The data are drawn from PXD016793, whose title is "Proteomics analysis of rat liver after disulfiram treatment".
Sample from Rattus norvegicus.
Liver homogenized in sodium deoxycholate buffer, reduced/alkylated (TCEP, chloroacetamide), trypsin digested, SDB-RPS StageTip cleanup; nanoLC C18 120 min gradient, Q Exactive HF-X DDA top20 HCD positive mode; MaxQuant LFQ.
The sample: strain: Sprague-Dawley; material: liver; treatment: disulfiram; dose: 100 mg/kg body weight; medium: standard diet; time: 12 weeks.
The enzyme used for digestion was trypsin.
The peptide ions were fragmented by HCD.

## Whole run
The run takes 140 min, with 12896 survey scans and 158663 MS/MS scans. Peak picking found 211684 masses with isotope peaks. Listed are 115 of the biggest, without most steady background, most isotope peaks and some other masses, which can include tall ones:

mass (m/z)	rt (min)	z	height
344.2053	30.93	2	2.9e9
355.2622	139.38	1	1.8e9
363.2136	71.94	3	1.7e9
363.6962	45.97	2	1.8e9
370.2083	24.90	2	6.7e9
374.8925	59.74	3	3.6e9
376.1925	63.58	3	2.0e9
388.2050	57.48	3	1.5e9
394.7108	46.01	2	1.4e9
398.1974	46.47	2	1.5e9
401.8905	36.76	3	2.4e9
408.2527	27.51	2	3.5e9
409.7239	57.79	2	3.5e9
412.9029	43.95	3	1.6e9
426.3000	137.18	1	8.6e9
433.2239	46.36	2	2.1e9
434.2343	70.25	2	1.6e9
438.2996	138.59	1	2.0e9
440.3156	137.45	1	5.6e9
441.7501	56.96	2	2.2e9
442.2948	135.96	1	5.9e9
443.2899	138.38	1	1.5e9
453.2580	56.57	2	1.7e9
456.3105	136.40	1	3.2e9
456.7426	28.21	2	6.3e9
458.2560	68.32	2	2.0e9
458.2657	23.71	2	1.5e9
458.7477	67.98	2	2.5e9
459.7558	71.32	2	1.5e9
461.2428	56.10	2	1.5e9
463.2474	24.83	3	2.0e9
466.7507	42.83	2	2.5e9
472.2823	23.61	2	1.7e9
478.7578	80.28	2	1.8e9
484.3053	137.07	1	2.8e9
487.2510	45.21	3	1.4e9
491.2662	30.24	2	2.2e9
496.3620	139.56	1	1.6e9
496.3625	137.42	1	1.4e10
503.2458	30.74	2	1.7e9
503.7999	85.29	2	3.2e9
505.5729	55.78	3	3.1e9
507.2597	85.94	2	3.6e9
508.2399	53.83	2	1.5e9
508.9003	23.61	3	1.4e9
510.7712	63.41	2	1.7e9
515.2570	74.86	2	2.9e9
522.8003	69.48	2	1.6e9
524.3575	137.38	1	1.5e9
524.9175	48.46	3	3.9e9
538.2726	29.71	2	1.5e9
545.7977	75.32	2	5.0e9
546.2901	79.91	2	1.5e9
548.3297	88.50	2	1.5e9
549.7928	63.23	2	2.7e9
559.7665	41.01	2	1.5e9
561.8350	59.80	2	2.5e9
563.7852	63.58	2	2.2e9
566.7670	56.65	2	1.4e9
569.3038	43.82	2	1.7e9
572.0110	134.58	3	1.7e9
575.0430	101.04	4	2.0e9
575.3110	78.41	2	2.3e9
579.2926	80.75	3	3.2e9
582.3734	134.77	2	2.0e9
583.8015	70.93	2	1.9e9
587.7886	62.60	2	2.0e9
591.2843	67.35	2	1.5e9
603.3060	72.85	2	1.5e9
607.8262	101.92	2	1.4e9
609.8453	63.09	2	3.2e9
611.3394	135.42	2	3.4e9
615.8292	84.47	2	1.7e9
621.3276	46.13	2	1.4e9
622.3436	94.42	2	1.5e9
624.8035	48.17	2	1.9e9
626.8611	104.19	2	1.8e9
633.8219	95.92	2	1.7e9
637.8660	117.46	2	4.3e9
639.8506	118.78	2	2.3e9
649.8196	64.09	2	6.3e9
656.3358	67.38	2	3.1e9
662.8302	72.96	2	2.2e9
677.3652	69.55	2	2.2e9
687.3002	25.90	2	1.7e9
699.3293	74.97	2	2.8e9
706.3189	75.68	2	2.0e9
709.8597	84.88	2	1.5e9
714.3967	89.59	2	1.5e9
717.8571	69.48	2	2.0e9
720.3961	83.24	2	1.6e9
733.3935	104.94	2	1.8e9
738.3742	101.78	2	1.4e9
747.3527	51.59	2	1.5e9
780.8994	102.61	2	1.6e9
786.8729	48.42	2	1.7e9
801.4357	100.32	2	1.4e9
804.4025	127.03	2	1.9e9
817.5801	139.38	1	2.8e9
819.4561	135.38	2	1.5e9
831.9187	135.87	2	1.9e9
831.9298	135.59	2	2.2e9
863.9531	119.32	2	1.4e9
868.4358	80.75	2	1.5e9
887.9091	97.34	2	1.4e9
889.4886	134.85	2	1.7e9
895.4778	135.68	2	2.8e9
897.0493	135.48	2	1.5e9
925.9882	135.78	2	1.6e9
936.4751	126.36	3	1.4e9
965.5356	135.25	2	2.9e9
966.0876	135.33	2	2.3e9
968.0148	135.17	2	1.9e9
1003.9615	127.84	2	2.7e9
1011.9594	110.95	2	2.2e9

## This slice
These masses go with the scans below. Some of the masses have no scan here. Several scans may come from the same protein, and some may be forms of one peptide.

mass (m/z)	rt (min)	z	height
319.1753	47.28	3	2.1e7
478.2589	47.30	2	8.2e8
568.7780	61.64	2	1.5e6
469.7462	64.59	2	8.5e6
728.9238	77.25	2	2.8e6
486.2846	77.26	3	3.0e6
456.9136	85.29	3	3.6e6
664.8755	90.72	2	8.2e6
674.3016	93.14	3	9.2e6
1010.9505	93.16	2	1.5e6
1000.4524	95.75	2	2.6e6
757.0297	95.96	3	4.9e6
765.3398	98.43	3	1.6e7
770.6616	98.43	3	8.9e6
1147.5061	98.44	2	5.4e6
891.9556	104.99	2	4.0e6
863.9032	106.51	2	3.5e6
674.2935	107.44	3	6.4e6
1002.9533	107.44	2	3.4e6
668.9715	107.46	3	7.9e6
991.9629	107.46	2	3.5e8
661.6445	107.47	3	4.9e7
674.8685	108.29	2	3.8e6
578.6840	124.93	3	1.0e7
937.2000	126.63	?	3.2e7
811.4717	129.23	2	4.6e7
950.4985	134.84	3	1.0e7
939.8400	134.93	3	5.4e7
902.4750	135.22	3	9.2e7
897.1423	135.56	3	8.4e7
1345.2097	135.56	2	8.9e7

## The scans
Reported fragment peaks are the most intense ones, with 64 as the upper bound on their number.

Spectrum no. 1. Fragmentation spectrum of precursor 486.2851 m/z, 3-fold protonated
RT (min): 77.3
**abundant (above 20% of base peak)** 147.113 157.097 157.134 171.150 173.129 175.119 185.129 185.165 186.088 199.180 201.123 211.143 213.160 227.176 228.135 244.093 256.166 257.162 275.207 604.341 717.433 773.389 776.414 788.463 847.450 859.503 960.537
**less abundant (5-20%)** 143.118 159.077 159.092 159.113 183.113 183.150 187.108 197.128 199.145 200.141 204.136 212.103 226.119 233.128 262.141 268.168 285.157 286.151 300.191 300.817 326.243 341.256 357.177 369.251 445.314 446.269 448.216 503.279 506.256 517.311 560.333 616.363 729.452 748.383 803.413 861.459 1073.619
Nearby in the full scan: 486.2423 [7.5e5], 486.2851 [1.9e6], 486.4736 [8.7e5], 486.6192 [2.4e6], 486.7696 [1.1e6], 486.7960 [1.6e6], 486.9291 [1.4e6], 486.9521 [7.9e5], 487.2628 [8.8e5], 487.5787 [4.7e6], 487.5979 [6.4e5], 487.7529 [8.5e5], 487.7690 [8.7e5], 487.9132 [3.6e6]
Assignment: GAGVVIIASEDAVKK
Est. probability: 0.99
Protein: 3-ketoacyl-CoA thiolase, mitochondrial (Acaa2, P13437)
Peak annotations: 147.113 y_1 +K, 275.207 y_2 +K, 445.314 y_4 +AV, 776.414 y_7 +SED, 847.450 y_8 +A, 960.537 y_9 +I, 1073.619 y_10 +I, 186.088 b_3 +GAG, 285.157 b_4 +V, 257.162 a_4, 228.135 AGV internal, 256.166 GVV internal, 326.243 VII internal, 369.251 GVVI internal

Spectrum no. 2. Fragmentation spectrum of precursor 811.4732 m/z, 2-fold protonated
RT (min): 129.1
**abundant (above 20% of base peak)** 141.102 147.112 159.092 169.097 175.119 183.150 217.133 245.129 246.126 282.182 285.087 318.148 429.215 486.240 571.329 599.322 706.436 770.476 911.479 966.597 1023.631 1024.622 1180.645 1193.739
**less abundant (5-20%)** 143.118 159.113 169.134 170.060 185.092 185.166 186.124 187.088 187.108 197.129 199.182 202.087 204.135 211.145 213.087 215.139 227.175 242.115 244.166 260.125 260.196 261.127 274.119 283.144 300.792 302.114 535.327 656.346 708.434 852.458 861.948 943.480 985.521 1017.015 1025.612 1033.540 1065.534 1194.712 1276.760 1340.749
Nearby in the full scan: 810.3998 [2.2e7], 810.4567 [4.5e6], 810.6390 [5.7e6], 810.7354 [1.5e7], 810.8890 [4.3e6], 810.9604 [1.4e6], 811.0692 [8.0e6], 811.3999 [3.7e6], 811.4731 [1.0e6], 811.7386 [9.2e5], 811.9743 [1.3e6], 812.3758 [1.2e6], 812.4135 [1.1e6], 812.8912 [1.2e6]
Assignment: PAIM(ox)GIGPVPAITGALK
Est. probability: 0.99
Protein: 3-ketoacyl-CoA thiolase, mitochondrial (Acaa2, P13437)
Peak annotations: 147.112 y_1 +K, 260.196 y_2 +L, 770.476 y_8, 966.597 y_10 +PV, 1023.631 y_11 +G, 1193.739 y_13 +GI, 1340.749 y_14 +M(ox), 169.097 b_2 +PA, 282.182 b_3 +I, 429.215 b_4 +M(ox), 486.240 b_5 +G, 599.322 b_6 +I, 656.346 b_7 +G, 852.458 b_9 +PV, 1276.760 y_14-CH4SO, 535.327 b_6-CH4SO, 141.102 a_2, 571.329 a_6, 318.148 IM(ox)G internal

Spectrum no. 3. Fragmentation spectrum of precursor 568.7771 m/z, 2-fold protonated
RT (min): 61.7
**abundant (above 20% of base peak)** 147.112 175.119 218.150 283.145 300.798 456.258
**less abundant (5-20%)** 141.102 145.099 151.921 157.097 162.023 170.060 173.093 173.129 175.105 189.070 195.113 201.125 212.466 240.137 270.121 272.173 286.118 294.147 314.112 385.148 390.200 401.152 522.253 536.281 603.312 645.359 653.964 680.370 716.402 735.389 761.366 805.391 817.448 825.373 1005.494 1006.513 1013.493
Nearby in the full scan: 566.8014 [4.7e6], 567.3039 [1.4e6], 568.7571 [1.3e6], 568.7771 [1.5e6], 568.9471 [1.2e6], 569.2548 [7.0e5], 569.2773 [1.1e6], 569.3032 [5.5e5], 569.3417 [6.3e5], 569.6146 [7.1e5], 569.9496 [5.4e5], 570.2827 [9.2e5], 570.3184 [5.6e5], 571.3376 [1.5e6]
Assignment: MGMTAENLAAK
Est. probability: 0.99
Protein: 3-ketoacyl-CoA thiolase, mitochondrial (Acaa2, P13437)
Peak annotations: 147.112 y_1 +K, 218.150 y_2 +A, 645.359 y_6, 716.402 y_7 +A, 817.448 y_8 +T, 1005.494 y_10 +GM, 189.070 b_2 +MG, 201.125 y_2-NH3

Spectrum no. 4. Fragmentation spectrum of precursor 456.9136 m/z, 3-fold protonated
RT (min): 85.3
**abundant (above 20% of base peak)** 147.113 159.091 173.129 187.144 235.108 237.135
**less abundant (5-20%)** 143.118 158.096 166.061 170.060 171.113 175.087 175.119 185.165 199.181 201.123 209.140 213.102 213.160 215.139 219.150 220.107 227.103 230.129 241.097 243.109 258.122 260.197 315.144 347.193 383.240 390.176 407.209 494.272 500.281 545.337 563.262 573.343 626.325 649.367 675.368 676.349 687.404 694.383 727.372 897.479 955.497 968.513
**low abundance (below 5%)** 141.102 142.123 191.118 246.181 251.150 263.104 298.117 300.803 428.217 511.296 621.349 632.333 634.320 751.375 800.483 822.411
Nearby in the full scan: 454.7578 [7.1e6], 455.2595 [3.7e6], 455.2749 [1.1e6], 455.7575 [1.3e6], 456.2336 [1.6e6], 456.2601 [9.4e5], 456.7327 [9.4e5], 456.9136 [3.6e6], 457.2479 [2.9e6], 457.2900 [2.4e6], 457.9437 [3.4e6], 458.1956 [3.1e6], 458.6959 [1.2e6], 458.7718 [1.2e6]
Assignment: TLWAGLTDQHVK
Est. probability: 0.99
Protein: 3-ketoacyl-CoA thiolase, mitochondrial (Acaa2, P13437)
Peak annotations: 147.113 y_1 +K, 246.181 y_2 +V, 383.240 y_3 +H, 511.296 y_4 +Q, 626.325 y_5 +D, 727.372 y_6 +T, 897.479 y_8 +GL, 968.513 y_9 +A, 215.139 b_2 +TL, 494.272 y_4-NH3, 187.144 a_2, 315.144 WAG internal, 159.091 immonium W

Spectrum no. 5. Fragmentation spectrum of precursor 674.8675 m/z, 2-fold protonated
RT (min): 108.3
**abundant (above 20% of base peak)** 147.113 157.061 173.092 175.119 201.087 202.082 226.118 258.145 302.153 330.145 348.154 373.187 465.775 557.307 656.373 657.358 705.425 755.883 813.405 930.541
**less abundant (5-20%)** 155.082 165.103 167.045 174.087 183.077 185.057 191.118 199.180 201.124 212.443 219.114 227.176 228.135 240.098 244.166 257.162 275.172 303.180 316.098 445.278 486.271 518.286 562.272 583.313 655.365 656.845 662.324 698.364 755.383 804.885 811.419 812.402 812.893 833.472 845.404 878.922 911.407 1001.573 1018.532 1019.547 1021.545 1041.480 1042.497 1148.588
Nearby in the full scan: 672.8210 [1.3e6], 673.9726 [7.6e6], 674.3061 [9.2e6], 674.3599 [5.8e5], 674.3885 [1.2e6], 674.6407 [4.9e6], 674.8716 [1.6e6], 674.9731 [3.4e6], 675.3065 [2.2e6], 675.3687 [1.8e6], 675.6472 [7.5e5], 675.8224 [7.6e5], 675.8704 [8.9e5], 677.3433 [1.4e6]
Assignment: EAFAPQFLAVQK
Est. probability: 0.99
Protein: 3-ketoacyl-CoA thiolase, mitochondrial (Acaa2, P13437)
Peak annotations: 147.113 y_1 +K, 275.172 y_2 +Q, 445.278 y_4 +AV, 705.425 y_6 +FL, 930.541 y_8 +PQ, 465.775 y_8++, 1001.573 y_9 +A, 201.087 b_2 +EA, 348.154 b_3 +F, 257.162 y_2-H2O, 258.145 y_2-NH3, 183.077 b_2-H2O, 330.145 b_3-H2O, 173.092 a_2, 373.187 PQF internal, 486.271 PQFL internal, 557.307 PQFLA internal, 656.373 PQFLAV internal

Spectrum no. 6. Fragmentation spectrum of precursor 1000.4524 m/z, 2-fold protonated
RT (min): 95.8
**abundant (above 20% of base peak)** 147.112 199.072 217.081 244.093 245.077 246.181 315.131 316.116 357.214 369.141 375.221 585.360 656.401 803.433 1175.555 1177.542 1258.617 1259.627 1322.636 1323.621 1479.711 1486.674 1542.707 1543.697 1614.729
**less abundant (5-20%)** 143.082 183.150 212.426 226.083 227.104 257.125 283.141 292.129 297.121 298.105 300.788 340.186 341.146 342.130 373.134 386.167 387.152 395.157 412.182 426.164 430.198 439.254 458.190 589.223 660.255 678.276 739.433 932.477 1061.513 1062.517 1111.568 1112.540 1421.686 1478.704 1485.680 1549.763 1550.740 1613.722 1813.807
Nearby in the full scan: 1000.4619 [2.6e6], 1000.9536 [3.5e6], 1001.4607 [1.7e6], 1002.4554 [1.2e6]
Assignment: no confident match

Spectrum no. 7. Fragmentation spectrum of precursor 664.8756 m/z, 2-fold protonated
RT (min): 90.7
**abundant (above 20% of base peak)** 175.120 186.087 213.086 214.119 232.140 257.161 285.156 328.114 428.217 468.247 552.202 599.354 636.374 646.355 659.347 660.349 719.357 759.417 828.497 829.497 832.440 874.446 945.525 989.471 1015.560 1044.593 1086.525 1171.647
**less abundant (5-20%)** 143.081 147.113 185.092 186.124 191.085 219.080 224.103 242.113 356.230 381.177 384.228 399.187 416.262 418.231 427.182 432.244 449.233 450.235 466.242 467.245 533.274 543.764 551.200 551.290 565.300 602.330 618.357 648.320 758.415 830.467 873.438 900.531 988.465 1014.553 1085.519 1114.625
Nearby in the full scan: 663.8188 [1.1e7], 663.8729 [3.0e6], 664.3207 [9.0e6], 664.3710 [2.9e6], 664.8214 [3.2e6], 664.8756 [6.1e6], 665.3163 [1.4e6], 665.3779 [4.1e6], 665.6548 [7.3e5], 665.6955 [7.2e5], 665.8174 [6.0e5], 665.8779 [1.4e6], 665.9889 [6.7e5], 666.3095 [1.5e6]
Relative to scan 1, the neutral mass is about 128.10 Da lighter. Shared peaks include that scan's b_3, b_4 and y_1. Shifted by that mass: that scan's y_7 to 648.320 (y_6 here), y_8 to 719.357 (y_7 here), y_9 to 832.440 (y_8 here), y_10 to 945.525 (y_9 here).
Assignment: GAGVVIIASEDAVK
Est. probability: 0.99
Protein: 3-ketoacyl-CoA thiolase, mitochondrial (Acaa2, P13437)
Peak annotations: 147.113 y_1 +K, 432.244 y_4 +DAV, 648.320 y_6 +SE, 719.357 y_7 +A, 832.440 y_8 +I, 945.525 y_9 +I, 1044.593 y_10 +V, 186.087 b_3 +GAG, 285.156 b_4 +V, 384.228 b_5 +V, 257.161 a_4, 356.230 a_5

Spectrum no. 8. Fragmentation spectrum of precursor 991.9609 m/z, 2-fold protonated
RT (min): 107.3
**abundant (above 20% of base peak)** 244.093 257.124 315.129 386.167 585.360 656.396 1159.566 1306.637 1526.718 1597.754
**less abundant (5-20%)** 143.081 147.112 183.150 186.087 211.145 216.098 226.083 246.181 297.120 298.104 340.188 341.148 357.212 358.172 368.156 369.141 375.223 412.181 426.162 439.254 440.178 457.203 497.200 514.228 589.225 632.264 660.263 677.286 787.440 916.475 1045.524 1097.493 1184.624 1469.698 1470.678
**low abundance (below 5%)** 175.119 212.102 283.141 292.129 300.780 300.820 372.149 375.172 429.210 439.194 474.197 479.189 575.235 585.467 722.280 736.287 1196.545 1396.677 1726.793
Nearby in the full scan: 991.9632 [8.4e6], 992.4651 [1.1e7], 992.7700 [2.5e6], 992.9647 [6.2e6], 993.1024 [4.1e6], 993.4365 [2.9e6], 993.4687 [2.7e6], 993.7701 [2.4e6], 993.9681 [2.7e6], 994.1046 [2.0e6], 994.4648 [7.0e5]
Assignment: AANEAGYFNEEMAPIEVK
Est. probability: 0.99
Protein: 3-ketoacyl-CoA thiolase, mitochondrial (Acaa2, P13437)
Peak annotations: 147.112 y_1 +K, 246.181 y_2 +V, 375.223 y_3 +E, 585.360 y_5 +PI, 656.396 y_6 +A, 787.440 y_7 +M, 916.475 y_8 +E, 1045.524 y_9 +E, 1159.566 y_10 +N, 1306.637 y_11 +F, 1469.698 y_12 +Y, 1526.718 y_13 +G, 1597.754 y_14 +A, 1726.793 y_15 +E, 143.081 b_2 +AA, 257.124 b_3 +N, 386.167 b_4 +E, 457.203 b_5 +A, 514.228 b_6 +G, 677.286 b_7 +Y, 357.212 y_3-H2O, 368.156 b_4-H2O, 369.141 b_4-NH3, 439.194 b_5-H2O, 440.178 b_5-NH3, 497.200 b_6-NH3, 660.263 b_7-NH3, 358.172 a_4, 429.210 a_5, 183.150 PI-CO internal, 186.087 AN internal, 211.145 PI internal, 216.098 NE-CO internal, 226.083 NE-H2O internal, 244.093 NE internal, 292.129 AGY internal, 297.120 ANE-H2O internal, 315.129 ANE internal, 340.188 PIE internal, 372.149 NEAG internal, 439.254 PIEV internal

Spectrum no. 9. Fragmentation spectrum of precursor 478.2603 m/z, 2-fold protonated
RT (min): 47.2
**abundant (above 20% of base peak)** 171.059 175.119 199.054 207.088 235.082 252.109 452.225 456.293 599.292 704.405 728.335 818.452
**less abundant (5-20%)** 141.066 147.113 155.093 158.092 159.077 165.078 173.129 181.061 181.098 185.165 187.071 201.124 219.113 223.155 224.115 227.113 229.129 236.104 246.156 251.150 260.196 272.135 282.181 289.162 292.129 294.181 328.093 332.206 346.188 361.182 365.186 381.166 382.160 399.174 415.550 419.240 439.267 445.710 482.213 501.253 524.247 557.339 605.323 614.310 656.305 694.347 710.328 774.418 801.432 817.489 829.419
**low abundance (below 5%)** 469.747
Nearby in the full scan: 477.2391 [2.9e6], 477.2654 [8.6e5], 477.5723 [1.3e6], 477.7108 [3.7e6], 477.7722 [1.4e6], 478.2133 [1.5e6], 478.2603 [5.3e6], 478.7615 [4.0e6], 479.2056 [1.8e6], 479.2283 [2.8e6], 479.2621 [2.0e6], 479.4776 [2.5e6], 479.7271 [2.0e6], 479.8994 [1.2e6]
Assignment: HNFTPLAR
Est. probability: 0.99
Protein: 3-ketoacyl-CoA thiolase, mitochondrial (Acaa2, P13437)
Peak annotations: 175.119 y_1 +R, 246.156 y_2 +A, 456.293 y_4 +PL, 557.339 y_5 +T, 704.405 y_6 +F, 818.452 y_7 +N, 252.109 b_2 +HN, 399.174 b_3 +F, 158.092 y_1-NH3, 229.129 y_2-NH3, 439.267 y_4-NH3, 801.432 y_7-NH3, 235.082 b_2-NH3, 381.166 b_3-H2O, 482.213 b_4-H2O, 224.115 a_2, 469.747 prec-NH3++, 282.181 PLA internal

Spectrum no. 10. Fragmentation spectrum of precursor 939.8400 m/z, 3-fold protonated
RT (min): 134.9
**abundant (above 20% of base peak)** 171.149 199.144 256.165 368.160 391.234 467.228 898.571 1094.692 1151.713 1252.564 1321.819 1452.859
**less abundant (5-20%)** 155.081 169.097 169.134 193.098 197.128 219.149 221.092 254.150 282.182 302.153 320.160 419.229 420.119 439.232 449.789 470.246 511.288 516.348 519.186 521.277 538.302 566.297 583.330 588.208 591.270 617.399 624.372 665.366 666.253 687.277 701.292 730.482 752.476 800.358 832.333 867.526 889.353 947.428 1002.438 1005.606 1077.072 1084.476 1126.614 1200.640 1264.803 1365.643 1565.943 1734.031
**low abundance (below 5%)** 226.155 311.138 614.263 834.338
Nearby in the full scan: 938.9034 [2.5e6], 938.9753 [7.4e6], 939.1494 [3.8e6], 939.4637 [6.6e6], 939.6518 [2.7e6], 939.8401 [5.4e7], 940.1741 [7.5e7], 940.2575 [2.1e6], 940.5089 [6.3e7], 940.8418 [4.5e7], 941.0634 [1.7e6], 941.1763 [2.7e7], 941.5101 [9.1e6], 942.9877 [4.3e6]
Assignment: VVGYFVSGC(cam)DPAIMGIGPVPAITGALKK
Est. probability: 0.99
Protein: 3-ketoacyl-CoA thiolase, mitochondrial (Acaa2, P13437)
Peak annotations: 516.348 y_5, 617.399 y_6 +T, 730.482 y_7 +I, 898.571 y_9 +PA, 449.789 y_9++, 1094.692 y_11 +PV, 1151.713 y_12 +G, 1264.803 y_13 +I, 1321.819 y_14 +G, 1452.859 y_15 +M, 1565.943 y_16 +I, 1734.031 y_18 +PA, 867.526 y_18++, 1077.072 y_22++, 1126.614 y_23++ +V, 199.144 b_2 +VV, 256.165 b_3 +G, 419.229 b_4 +Y, 566.297 b_5 +F, 665.366 b_6 +V, 1084.476 b_10, 1252.564 b_12 +PA, 1365.643 b_13 +I, 171.149 a_2, 391.234 a_4, 538.302 a_5, 155.081 GP internal, 169.097 PA internal, 169.134 PV-CO internal, 193.098 GY-CO internal, 197.128 PV internal, 221.092 GY internal, 254.150 GPV internal, 282.182 PAI internal, 302.153 IMG internal, 311.138 YF internal, 320.160 VGY internal, 368.160 GYF internal, 420.119 SGC(cam)D internal, 467.228 VGYF internal, 470.246 PAIMG internal, 511.288 PAITGA internal, 583.330 PAIMGI internal

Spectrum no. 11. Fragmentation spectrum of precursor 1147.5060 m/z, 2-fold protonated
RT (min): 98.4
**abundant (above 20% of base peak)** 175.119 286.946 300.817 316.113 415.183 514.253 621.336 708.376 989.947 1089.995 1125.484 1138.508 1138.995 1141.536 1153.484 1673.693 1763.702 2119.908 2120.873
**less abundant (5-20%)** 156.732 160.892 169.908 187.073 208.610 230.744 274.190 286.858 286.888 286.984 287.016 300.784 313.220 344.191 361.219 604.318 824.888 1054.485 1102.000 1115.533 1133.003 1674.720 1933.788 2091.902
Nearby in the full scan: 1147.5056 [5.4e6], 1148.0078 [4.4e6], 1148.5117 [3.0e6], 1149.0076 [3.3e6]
Assignment: DAEVVLC(cam)GGTESMSQSPYSVR plus a sodium ion in place of a proton (+21.982 Da), site not determined
Est. probability: 0.90
Protein: 3-ketoacyl-CoA thiolase, mitochondrial (Acaa2, P13437)
Peak annotations: 175.119 y_1 +R, 274.190 y_2 +V, 361.219 y_3 +S, 621.336 y_5 +PY, 708.376 y_6 +S, 1054.485 y_9 +MSQ, 1141.536 y_10 +S, 989.947 y_18++, 1089.995 y_20++ +AE, 187.073 b_2 +DA, 316.113 b_3 +E, 415.183 b_4 +V, 514.253 b_5 +V, 1153.484 b_11, 1673.693 b_16, 1933.788 b_18 +PY, 2119.908 b_20 +SV, 344.191 y_3-NH3, 604.318 y_5-NH3, 1763.702 y_16-NH3, 1125.484 a_11, 2091.902 a_20, 1138.508 prec-H2O++, 1138.995 prec-NH3++

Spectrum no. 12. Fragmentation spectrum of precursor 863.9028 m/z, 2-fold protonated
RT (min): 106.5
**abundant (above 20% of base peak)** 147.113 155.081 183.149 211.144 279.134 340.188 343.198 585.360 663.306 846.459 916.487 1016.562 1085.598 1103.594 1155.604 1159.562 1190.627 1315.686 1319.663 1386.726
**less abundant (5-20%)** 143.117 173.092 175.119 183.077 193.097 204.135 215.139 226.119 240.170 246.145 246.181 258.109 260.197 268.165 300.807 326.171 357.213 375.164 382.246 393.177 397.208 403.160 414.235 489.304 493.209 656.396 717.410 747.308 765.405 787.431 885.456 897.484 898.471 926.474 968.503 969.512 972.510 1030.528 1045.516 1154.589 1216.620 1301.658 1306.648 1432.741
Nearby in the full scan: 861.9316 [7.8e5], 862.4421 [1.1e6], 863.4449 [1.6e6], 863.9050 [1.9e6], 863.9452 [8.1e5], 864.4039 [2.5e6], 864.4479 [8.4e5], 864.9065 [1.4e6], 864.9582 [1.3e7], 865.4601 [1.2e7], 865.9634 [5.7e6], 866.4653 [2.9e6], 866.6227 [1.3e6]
Against scan 8, this peptide measures about 256.12 Da lighter. Recurring here: scan 8's y_2, y_5, y_6, y_7, y_8, y_9, y_10 and y_11. Moved by the same mass: scan 8's b_6 to 258.109 (b_3 here).
Assignment: EAGYFNEEMAPIEVK
Est. probability: 0.99
Protein: 3-ketoacyl-CoA thiolase, mitochondrial (Acaa2, P13437)
Peak annotations: 147.113 y_1 +K, 246.181 y_2 +V, 585.360 y_5 +PIE, 656.396 y_6 +A, 787.431 y_7 +M, 916.487 y_8 +E, 1045.516 y_9 +E, 1159.562 y_10 +N, 1306.648 y_11 +F, 258.109 b_3 +EAG, 357.213 y_3-H2O, 898.471 y_8-H2O, 183.077 b_2-H2O, 403.160 b_4-H2O, 173.092 a_2

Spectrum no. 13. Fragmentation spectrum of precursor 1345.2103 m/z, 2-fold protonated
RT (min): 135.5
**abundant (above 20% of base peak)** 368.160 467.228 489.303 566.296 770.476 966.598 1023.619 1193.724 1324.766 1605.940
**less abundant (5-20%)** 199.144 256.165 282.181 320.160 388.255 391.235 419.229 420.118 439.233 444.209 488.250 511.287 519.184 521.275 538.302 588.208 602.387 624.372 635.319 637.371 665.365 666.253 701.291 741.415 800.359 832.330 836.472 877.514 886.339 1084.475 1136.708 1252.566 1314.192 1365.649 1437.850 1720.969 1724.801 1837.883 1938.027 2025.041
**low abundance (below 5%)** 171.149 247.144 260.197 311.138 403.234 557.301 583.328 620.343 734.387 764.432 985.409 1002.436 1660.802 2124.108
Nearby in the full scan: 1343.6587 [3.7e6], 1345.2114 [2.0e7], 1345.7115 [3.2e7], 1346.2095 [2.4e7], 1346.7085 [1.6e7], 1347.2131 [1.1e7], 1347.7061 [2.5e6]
Relative to scan 10, this peptide measures about 128.09 Da lighter. Recurring here: scan 10's b_2, b_3, b_4, b_5, b_6, b_10, b_12 and b_13. Shifted by that mass: that scan's y_5 to 388.255 (y_4 here), y_6 to 489.303 (y_5 here), y_7 to 602.387 (y_6 here), y_9 to 770.476 (y_8 here), y_11 to 966.598 (y_10 here).
Assignment: VVGYFVSGC(cam)DPAIMGIGPVPAITGALK
Est. probability: 0.99
Protein: 3-ketoacyl-CoA thiolase, mitochondrial (Acaa2, P13437)
Peak annotations: 260.197 y_2 +LK, 388.255 y_4 +GA, 489.303 y_5 +T, 602.387 y_6 +I, 770.476 y_8 +PA, 966.598 y_10 +PV, 1023.619 y_11 +G, 1136.708 y_12 +I, 1193.724 y_13 +G, 1324.766 y_14 +M, 1437.850 y_15 +I, 1605.940 y_17 +PA, 1720.969 y_18 +D, 1938.027 y_20 +GC(cam), 2025.041 y_21 +S, 2124.108 y_22 +V, 199.144 b_2 +VV, 256.165 b_3 +G, 419.229 b_4 +Y, 566.296 b_5 +F, 665.365 b_6 +V, 1084.475 b_10, 1252.566 b_12 +PA, 1365.649 b_13 +I, 734.387 b_7-H2O, 171.149 a_2, 391.235 a_4, 538.302 a_5, 637.371 a_6, 247.144 FV internal, 282.181 PAI internal, 311.138 YF internal, 320.160 VGY internal, 368.160 GYF internal, 420.118 SGC(cam)D internal, 467.228 VGYF internal, 511.287 PAITGA internal, 583.328 PAIMGI internal

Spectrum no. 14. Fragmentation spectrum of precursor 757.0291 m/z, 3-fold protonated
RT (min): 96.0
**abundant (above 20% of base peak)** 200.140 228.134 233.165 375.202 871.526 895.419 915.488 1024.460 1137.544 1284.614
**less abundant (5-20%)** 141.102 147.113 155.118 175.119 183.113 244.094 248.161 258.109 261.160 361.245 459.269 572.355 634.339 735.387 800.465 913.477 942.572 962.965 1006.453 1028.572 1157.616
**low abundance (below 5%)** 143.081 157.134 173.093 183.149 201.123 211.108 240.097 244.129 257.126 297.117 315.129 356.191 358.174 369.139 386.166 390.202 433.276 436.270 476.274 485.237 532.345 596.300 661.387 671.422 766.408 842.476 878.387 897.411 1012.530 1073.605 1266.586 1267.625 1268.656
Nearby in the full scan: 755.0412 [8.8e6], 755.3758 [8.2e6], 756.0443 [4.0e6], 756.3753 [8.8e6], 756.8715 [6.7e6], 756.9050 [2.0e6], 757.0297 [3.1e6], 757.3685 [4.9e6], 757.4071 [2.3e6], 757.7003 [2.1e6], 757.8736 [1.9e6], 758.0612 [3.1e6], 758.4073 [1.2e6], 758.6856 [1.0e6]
Assignment: AANEAGYFNEEMAPIEVK(cam)TK
Est. probability: 0.40
Protein: 3-ketoacyl-CoA thiolase, mitochondrial (Acaa2, P13437), if the peptide is right
Peak annotations: 147.113 y_1 +K, 248.161 y_2 +T, 433.276 y_3 +K(cam), 532.345 y_4 +V, 661.387 y_5 +E, 871.526 y_7 +PI, 436.270 y_7++, 942.572 y_8 +A, 1073.605 y_9 +M, 143.081 b_2 +AA, 257.126 b_3 +N, 386.166 b_4 +E, 240.097 b_3-NH3, 369.139 b_4-NH3, 358.174 a_4

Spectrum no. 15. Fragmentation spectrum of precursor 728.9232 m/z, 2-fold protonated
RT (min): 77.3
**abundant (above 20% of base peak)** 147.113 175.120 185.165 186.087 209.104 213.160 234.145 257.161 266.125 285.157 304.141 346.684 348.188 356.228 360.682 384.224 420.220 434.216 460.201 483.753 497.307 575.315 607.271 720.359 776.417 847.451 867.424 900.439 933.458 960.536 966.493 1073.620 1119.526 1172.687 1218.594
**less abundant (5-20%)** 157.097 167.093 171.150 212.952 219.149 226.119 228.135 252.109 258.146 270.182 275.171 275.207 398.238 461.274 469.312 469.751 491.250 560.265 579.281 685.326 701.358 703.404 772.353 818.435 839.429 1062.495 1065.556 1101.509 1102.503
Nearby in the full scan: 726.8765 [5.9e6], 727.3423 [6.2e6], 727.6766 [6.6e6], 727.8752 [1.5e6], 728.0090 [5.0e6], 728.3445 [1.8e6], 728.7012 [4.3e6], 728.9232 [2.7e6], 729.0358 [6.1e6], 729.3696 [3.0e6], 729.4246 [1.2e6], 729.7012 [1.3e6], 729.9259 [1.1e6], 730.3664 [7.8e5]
Same neutral mass as scan 1, in a different charge state and at about the same time. The peaks in common include that scan's b_3, b_4, y_1, y_2, y_7, y_8, y_9 and y_10.
Assignment: GAGVVIIASEDAVKK
Est. probability: 0.99
Protein: 3-ketoacyl-CoA thiolase, mitochondrial (Acaa2, P13437)
Peak annotations: 147.113 y_1 +K, 275.207 y_2 +K, 776.417 y_7, 847.451 y_8 +A, 960.536 y_9 +I, 1073.620 y_10 +I, 1172.687 y_11 +V, 186.087 b_3 +GAG, 285.157 b_4 +V, 384.224 b_5 +V, 497.307 b_6 +I, 1065.556 b_12-H2O, 257.161 a_4, 356.228 a_5, 469.312 a_6, 228.135 AGV internal

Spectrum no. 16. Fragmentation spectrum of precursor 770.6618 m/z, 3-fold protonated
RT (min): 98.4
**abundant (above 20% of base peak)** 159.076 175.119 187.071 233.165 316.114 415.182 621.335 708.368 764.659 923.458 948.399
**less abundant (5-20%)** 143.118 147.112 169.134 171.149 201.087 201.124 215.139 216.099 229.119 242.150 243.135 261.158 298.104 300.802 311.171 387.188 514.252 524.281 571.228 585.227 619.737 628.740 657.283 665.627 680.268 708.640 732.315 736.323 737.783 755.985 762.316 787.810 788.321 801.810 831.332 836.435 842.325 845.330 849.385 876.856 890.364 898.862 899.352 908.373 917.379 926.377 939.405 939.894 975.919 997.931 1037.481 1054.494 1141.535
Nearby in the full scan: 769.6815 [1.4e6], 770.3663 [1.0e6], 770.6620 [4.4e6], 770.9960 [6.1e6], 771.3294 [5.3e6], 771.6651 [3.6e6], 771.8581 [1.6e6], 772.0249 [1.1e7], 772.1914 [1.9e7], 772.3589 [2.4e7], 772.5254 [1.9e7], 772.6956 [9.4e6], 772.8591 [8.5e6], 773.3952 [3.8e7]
Compared with scan 11, the neutral mass is about 15.97 Da heavier. Shared peaks include that scan's b_3, b_4, b_5, y_1, y_5, y_6, y_9 and y_10. Shifted by that mass, divided by the ion's charge: scan 11's y_18++ to 997.931.
Assignment: DAEVVLC(cam)GGTESMSQSPYSVR with a calcium ion in place of two protons (+37.947 Da) (unlocalised)
Est. probability: 0.90
Protein: 3-ketoacyl-CoA thiolase, mitochondrial (Acaa2, P13437)
Peak annotations: 175.119 y_1 +R, 524.281 y_4 +YSV, 621.335 y_5 +P, 311.171 y_5++, 708.368 y_6 +S, 923.458 y_8 +SQ, 1054.494 y_9 +M, 1141.535 y_10 +S, 762.316 y_14++, 842.325 y_15++ +C(cam), 898.862 y_16++ +L, 948.399 y_17++ +V, 997.931 y_18++ +V, 665.627 y_18+++, 708.640 y_19+++ +E, 732.315 y_20+++ +A, 187.071 b_2 +DA, 316.114 b_3 +E, 415.182 b_4 +V, 514.252 b_5 +V, 1037.481 y_9-NH3, 939.894 y_17-NH3++, 298.104 b_3-H2O, 159.076 a_2, 387.188 a_4, 764.659 prec-H2O+++, 201.087 AE internal, 201.124 EV-CO internal, 216.099 SQ internal, 229.119 EV internal

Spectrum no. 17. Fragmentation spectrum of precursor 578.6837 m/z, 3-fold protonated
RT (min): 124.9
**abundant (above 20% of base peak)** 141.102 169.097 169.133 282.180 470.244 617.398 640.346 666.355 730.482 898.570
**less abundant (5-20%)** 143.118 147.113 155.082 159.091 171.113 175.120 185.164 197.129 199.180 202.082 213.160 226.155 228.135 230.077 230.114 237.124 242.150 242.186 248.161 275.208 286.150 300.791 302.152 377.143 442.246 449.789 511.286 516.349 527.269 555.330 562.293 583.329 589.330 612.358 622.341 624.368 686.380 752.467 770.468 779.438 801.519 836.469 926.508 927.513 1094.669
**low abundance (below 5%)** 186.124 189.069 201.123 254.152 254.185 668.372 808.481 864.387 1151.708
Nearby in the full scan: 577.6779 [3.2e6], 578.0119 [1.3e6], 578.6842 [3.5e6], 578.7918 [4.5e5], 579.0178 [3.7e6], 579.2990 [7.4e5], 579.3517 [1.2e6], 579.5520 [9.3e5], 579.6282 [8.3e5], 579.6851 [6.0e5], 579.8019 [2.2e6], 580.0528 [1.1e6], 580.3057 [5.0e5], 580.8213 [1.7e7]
Relative to scan 10, this peptide measures about 1083.47 Da lighter. Recurring here: scan 10's y_5, y_6, y_7, y_9, y_9++ and y_12. Shifted by that mass: scan 10's b_12 to 169.097 (b_2 here), b_13 to 282.180 (b_3 here).
Assignment: PAIMGIGPVPAITGALKK
Est. probability: 0.99
Protein: 3-ketoacyl-CoA thiolase, mitochondrial (Acaa2, P13437)
Peak annotations: 147.113 y_1 +K, 275.208 y_2 +K, 516.349 y_5 +GAL, 617.398 y_6 +T, 730.482 y_7 +I, 801.519 y_8 +A, 898.570 y_9 +P, 449.789 y_9++, 1151.708 y_12 +GPV, 169.097 b_2 +PA, 282.180 b_3 +I, 470.244 b_5 +MG, 583.329 b_6 +I, 640.346 b_7 +G, 836.469 b_9 +PV, 622.341 b_7-H2O, 141.102 a_2, 254.185 a_3, 442.246 a_5, 555.330 a_6, 612.358 a_7, 143.118 GI-CO internal, 155.082 GP internal, 169.133 PV-CO internal, 171.113 GI internal, 189.069 MG internal, 197.129 PV internal, 228.135 GIG internal, 230.114 TGA internal, 242.150 GAL internal, 242.186 LK internal, 254.152 GPV internal, 302.152 IMG internal, 511.286 PAITGA internal

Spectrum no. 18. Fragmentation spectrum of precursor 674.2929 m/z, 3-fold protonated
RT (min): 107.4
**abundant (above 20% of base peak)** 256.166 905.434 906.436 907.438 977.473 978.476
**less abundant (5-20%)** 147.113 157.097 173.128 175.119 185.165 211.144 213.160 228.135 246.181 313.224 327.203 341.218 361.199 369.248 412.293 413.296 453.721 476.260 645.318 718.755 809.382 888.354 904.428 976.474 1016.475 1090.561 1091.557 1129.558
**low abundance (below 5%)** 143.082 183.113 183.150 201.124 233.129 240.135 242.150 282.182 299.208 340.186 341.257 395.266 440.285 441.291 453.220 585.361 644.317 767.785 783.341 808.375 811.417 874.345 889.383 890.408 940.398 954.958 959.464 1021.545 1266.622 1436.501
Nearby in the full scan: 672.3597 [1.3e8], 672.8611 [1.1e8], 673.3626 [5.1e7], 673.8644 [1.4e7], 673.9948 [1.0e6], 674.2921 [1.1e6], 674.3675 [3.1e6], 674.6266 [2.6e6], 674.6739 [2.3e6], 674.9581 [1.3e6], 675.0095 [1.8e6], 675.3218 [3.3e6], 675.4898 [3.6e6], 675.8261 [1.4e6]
Assignment: unknown

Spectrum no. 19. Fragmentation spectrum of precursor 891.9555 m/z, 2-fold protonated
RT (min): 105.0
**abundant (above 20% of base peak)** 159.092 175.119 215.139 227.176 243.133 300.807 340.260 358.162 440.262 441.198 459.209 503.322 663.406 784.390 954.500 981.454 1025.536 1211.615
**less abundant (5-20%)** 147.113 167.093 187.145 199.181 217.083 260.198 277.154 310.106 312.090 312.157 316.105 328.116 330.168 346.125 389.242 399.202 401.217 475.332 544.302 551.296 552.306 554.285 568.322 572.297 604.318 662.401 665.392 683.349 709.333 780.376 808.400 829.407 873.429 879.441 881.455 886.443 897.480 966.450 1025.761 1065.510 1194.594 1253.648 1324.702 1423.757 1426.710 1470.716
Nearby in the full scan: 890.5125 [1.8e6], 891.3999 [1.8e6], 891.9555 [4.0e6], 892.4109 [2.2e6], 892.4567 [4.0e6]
Assignment: LEDTLWAGLTDQH(cam)VK
Est. probability: 0.75
Protein: 3-ketoacyl-CoA thiolase, mitochondrial (Acaa2, P13437), if the peptide is right
Peak annotations: 147.113 y_1 +K, 440.262 y_3 +H(cam)V, 568.322 y_4 +Q, 683.349 y_5 +D, 784.390 y_6 +T, 897.480 y_7 +L, 954.500 y_8 +G, 1025.536 y_9 +A, 1211.615 y_10 +W, 1324.702 y_11 +L, 243.133 b_2 +LE, 358.162 b_3 +D, 459.209 b_4 +T, 572.297 b_5 +L, 829.407 b_7 +WA, 551.296 y_4-NH3, 1194.594 y_10-NH3, 441.198 b_4-H2O, 554.285 b_5-H2O, 215.139 a_2, 330.168 a_3, 544.302 a_5, 217.083 DT internal, 328.116 EDT-H2O internal, 346.125 EDT internal, 401.217 TLW internal, 159.092 immonium W

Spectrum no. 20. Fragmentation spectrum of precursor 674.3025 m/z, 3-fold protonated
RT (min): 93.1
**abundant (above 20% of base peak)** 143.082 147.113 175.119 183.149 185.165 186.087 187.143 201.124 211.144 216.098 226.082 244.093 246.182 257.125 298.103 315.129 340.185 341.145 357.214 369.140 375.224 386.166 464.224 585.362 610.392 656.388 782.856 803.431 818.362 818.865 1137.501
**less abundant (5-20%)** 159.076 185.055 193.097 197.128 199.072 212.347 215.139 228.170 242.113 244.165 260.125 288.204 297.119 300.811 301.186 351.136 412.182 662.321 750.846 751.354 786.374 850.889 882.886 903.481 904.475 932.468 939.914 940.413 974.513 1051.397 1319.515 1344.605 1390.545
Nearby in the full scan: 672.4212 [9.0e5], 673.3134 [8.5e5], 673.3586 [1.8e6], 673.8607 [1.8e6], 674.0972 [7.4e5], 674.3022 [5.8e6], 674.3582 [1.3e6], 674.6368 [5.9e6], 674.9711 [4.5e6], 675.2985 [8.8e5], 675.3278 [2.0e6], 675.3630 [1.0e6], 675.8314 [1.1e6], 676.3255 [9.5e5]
Relative to scan 8, this peptide measures about 37.98 Da heavier. Recurring here: that scan's b_2, b_3, b_4, y_1, y_2, y_3, y_5 and y_6. Shifted by that mass: scan 8's y_11 to 1344.605.
Assignment: AANEAGYFNEEM(ox)APIEVK and a sodium ion in place of a proton (+21.982 Da), position not fixed by the fragments
Est. probability: 0.90
Protein: 3-ketoacyl-CoA thiolase, mitochondrial (Acaa2, P13437)
Peak annotations: 147.113 y_1 +K, 246.182 y_2 +V, 375.224 y_3 +E, 585.362 y_5 +PI, 656.388 y_6 +A, 803.431 y_7 +M(ox), 932.468 y_8 +E, 1344.605 y_11 +FNE(na), 782.856 y_13++ +GY, 818.362 y_14++ +A, 882.886 y_15++ +E, 939.914 y_16++ +N, 143.082 b_2 +AA, 257.125 b_3 +N, 386.166 b_4 +E, 228.170 y_2-H2O, 357.214 y_3-H2O, 750.846 y_13-CH4SO++, 786.374 y_14-CH4SO++, 850.889 y_15-CH4SO++, 369.140 b_4-NH3, 297.119 ANE-H2O internal, 315.129 ANE internal, 340.185 PIE internal, 751.354 y_13-CH4SO++ isotope, 818.865 y_14++ isotope, 940.413 y_16++ isotope

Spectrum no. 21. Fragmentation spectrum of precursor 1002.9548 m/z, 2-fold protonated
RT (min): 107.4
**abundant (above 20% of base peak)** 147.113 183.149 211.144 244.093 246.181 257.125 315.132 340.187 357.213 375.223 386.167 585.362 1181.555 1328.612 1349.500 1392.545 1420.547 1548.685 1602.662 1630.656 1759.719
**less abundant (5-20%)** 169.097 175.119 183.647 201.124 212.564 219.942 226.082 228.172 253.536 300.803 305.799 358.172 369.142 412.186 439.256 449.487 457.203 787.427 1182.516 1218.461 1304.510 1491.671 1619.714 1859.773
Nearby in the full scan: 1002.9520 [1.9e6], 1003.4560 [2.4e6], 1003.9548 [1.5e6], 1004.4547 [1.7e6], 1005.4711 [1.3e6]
Against scan 20, this peptide measures about 15.99 Da lighter. The peaks in common include scan 20's b_3, b_4, y_1, y_2, y_3 and y_5. Shifted by that mass: that scan's y_7 to 787.427, y_11 to 1328.612.
Assignment: AANEAGYFNEEMAPIEVK, carrying a sodium ion in place of a proton (+21.982 Da) at an undetermined site
Est. probability: 0.90
Protein: 3-ketoacyl-CoA thiolase, mitochondrial (Acaa2, P13437)
Peak annotations: 147.113 y_1 +K, 246.181 y_2 +V, 375.223 y_3 +E, 585.362 y_5 +PI, 787.427 y_7 +MA, 1181.555 y_10 +NE(na)E, 1328.612 y_11 +F, 1491.671 y_12 +Y, 1548.685 y_13 +G, 1619.714 y_14 +A, 257.125 b_3 +AAN, 386.167 b_4 +E, 457.203 b_5 +A, 1218.461 b_11, 1349.500 b_12 +M, 1420.547 b_13 +A, 1630.656 b_15 +PI, 1759.719 b_16 +E, 228.172 y_2-H2O, 357.213 y_3-H2O, 369.142 b_4-NH3, 358.172 a_4, 1392.545 a_13, 169.097 AP internal, 183.149 PI-CO internal, 211.144 PI internal, 226.082 NE-H2O internal, 244.093 NE internal, 315.132 ANE internal, 340.187 PIE internal, 439.256 PIEV internal

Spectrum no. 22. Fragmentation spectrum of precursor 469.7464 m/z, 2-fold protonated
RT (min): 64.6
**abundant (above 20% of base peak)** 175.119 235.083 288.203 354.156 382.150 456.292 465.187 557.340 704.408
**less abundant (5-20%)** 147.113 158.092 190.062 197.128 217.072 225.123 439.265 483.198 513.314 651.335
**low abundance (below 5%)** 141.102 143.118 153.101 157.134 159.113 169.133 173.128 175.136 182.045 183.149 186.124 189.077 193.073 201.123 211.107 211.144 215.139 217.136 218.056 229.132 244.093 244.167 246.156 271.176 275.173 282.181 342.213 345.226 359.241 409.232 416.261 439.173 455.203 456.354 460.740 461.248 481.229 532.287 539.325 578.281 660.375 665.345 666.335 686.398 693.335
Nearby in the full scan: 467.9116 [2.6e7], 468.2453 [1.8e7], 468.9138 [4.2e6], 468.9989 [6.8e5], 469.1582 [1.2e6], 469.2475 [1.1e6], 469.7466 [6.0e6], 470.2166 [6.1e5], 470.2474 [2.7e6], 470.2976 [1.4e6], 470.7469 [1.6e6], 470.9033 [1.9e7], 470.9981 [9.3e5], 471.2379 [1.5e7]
Relative to scan 9, the neutral mass is about 17.03 Da lighter. Shared peaks include scan 9's y_1, y_2, y_4, y_5 and y_6. Moved by the same mass: scan 9's b_2 to 235.083, b_3 to 382.150.
Assignment: HN(-nh3)FTPLAR
Est. probability: 0.75
Protein: 3-ketoacyl-CoA thiolase, mitochondrial (Acaa2, P13437), if the peptide is right
Peak annotations: 175.119 y_1 +R, 246.156 y_2 +A, 359.241 y_3 +L, 456.292 y_4 +P, 557.340 y_5 +T, 704.408 y_6 +F, 235.083 b_2 +HN(-nh3), 382.150 b_3 +F, 483.198 b_4 +T, 693.335 b_6 +PL, 158.092 y_1-NH3, 229.132 y_2-NH3, 342.213 y_3-NH3, 439.265 y_4-NH3, 539.325 y_5-H2O, 686.398 y_6-H2O, 217.072 b_2-H2O, 218.056 b_2-NH3, 465.187 b_4-H2O, 354.156 a_3, 455.203 a_4, 665.345 a_6, 460.740 prec-H2O++, 183.149 PL-CO internal, 211.144 PL internal, 282.181 PLA internal

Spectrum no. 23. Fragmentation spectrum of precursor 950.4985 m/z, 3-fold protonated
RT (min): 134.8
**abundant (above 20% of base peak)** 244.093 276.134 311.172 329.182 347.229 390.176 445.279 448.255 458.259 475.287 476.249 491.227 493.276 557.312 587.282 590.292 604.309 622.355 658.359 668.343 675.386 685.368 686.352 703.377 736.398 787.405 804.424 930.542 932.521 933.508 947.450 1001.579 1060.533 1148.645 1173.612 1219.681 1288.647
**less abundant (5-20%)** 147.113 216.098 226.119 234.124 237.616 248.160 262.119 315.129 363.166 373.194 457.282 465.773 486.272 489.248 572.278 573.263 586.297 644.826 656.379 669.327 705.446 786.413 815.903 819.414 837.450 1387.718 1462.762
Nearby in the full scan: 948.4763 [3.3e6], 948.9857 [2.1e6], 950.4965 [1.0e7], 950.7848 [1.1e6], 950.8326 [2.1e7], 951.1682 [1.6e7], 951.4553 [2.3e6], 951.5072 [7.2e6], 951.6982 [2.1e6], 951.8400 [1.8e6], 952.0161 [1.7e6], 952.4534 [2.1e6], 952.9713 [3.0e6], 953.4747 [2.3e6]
Relative to scan 5, the neutral mass is about 1500.75 Da heavier. The peaks in common include scan 5's y_1, y_4, y_8, y_8++ and y_9.
Assignment: AGLSLKDM(ox)DLIDVNEAFAPQFLAVQK
Est. probability: 0.90
Protein: 3-ketoacyl-CoA thiolase, mitochondrial (Acaa2, P13437)
Peak annotations: 147.113 y_1 +K, 445.279 y_4 +AVQ, 930.542 y_8, 465.773 y_8++, 1001.579 y_9 +A, 1148.645 y_10 +F, 1219.681 y_11 +A, 1462.762 y_13 +NE, 329.182 b_4, 947.450 b_9, 1060.533 b_10 +L, 1173.612 b_11 +I, 1288.647 b_12 +D, 644.826 b_12++, 1387.718 b_13 +V, 815.903 b_15++ +NE, 311.172 b_4-H2O, 315.129 NEA internal, 486.272 PQFL internal, 557.312 PQFLA internal, 656.379 PQFLAV internal

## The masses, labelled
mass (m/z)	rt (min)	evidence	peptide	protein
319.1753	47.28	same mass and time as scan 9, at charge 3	HNFTPLAR	Acaa2
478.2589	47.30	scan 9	HNFTPLAR	Acaa2
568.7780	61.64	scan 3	MGMTAENLAAK	Acaa2
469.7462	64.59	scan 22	HN(-nh3)FTPLAR (uncertain)	Acaa2, if the peptide is right
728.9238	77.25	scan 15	GAGVVIIASEDAVKK	Acaa2
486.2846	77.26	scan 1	GAGVVIIASEDAVKK	Acaa2
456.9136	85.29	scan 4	TLWAGLTDQHVK	Acaa2
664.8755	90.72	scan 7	GAGVVIIASEDAVK	Acaa2
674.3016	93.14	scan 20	AANEAGYFNEEM(ox)APIEVK + a sodium ion in place of a proton (+21.982 Da) (site open)	Acaa2
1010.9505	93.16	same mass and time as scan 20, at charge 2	AANEAGYFNEEM(ox)APIEVK and a sodium ion in place of a proton (+21.982 Da), position not fixed by the fragments	Acaa2
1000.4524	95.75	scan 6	unassigned	-
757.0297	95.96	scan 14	AANEAGYFNEEMAPIEVK(cam)TK (only a guess)	Acaa2, if the peptide is right
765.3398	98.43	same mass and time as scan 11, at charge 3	DAEVVLC(cam)GGTESMSQSPYSVR with a sodium ion in place of a proton (+21.982 Da) (unlocalised)	Acaa2
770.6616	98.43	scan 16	DAEVVLC(cam)GGTESMSQSPYSVR with a calcium ion in place of two protons (+37.947 Da) (unlocalised)	Acaa2
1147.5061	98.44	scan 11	DAEVVLC(cam)GGTESMSQSPYSVR with a sodium ion in place of a proton (+21.982 Da) (unlocalised)	Acaa2
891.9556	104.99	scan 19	LEDTLWAGLTDQH(cam)VK (uncertain)	Acaa2, if the peptide is right
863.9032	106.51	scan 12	EAGYFNEEMAPIEVK	Acaa2
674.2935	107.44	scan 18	unassigned	-
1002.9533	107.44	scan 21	AANEAGYFNEEMAPIEVK with a sodium ion in place of a proton (+21.982 Da); the site is not settled	Acaa2
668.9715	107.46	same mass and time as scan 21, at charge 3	AANEAGYFNEEMAPIEVK, carrying a sodium ion in place of a proton (+21.982 Da) at an undetermined site	Acaa2
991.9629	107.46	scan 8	AANEAGYFNEEMAPIEVK	Acaa2
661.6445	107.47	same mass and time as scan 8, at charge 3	AANEAGYFNEEMAPIEVK	Acaa2
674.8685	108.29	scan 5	EAFAPQFLAVQK	Acaa2
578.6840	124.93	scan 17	PAIMGIGPVPAITGALKK	Acaa2
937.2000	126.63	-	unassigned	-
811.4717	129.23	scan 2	PAIM(ox)GIGPVPAITGALK	Acaa2
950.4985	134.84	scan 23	AGLSLKDM(ox)DLIDVNEAFAPQFLAVQK	Acaa2
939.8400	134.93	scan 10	VVGYFVSGC(cam)DPAIMGIGPVPAITGALKK	Acaa2
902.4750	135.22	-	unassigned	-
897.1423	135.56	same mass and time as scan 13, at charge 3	VVGYFVSGC(cam)DPAIMGIGPVPAITGALK	Acaa2
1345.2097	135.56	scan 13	VVGYFVSGC(cam)DPAIMGIGPVPAITGALK	Acaa2

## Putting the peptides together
- Scans 1, 2, 3, 4, 5, 7, 8, 9, 10, 11, 12, 13, 15, 16, 17, 20, 21 and 23: 14 peptides of 3-ketoacyl-CoA thiolase, mitochondrial (Acaa2, P13437). These scans cover residues 110-130, 147-158, 161-171, 192-209 and 256-332 of its 397 residues. Scans 14, 19 and 22 may belong here too.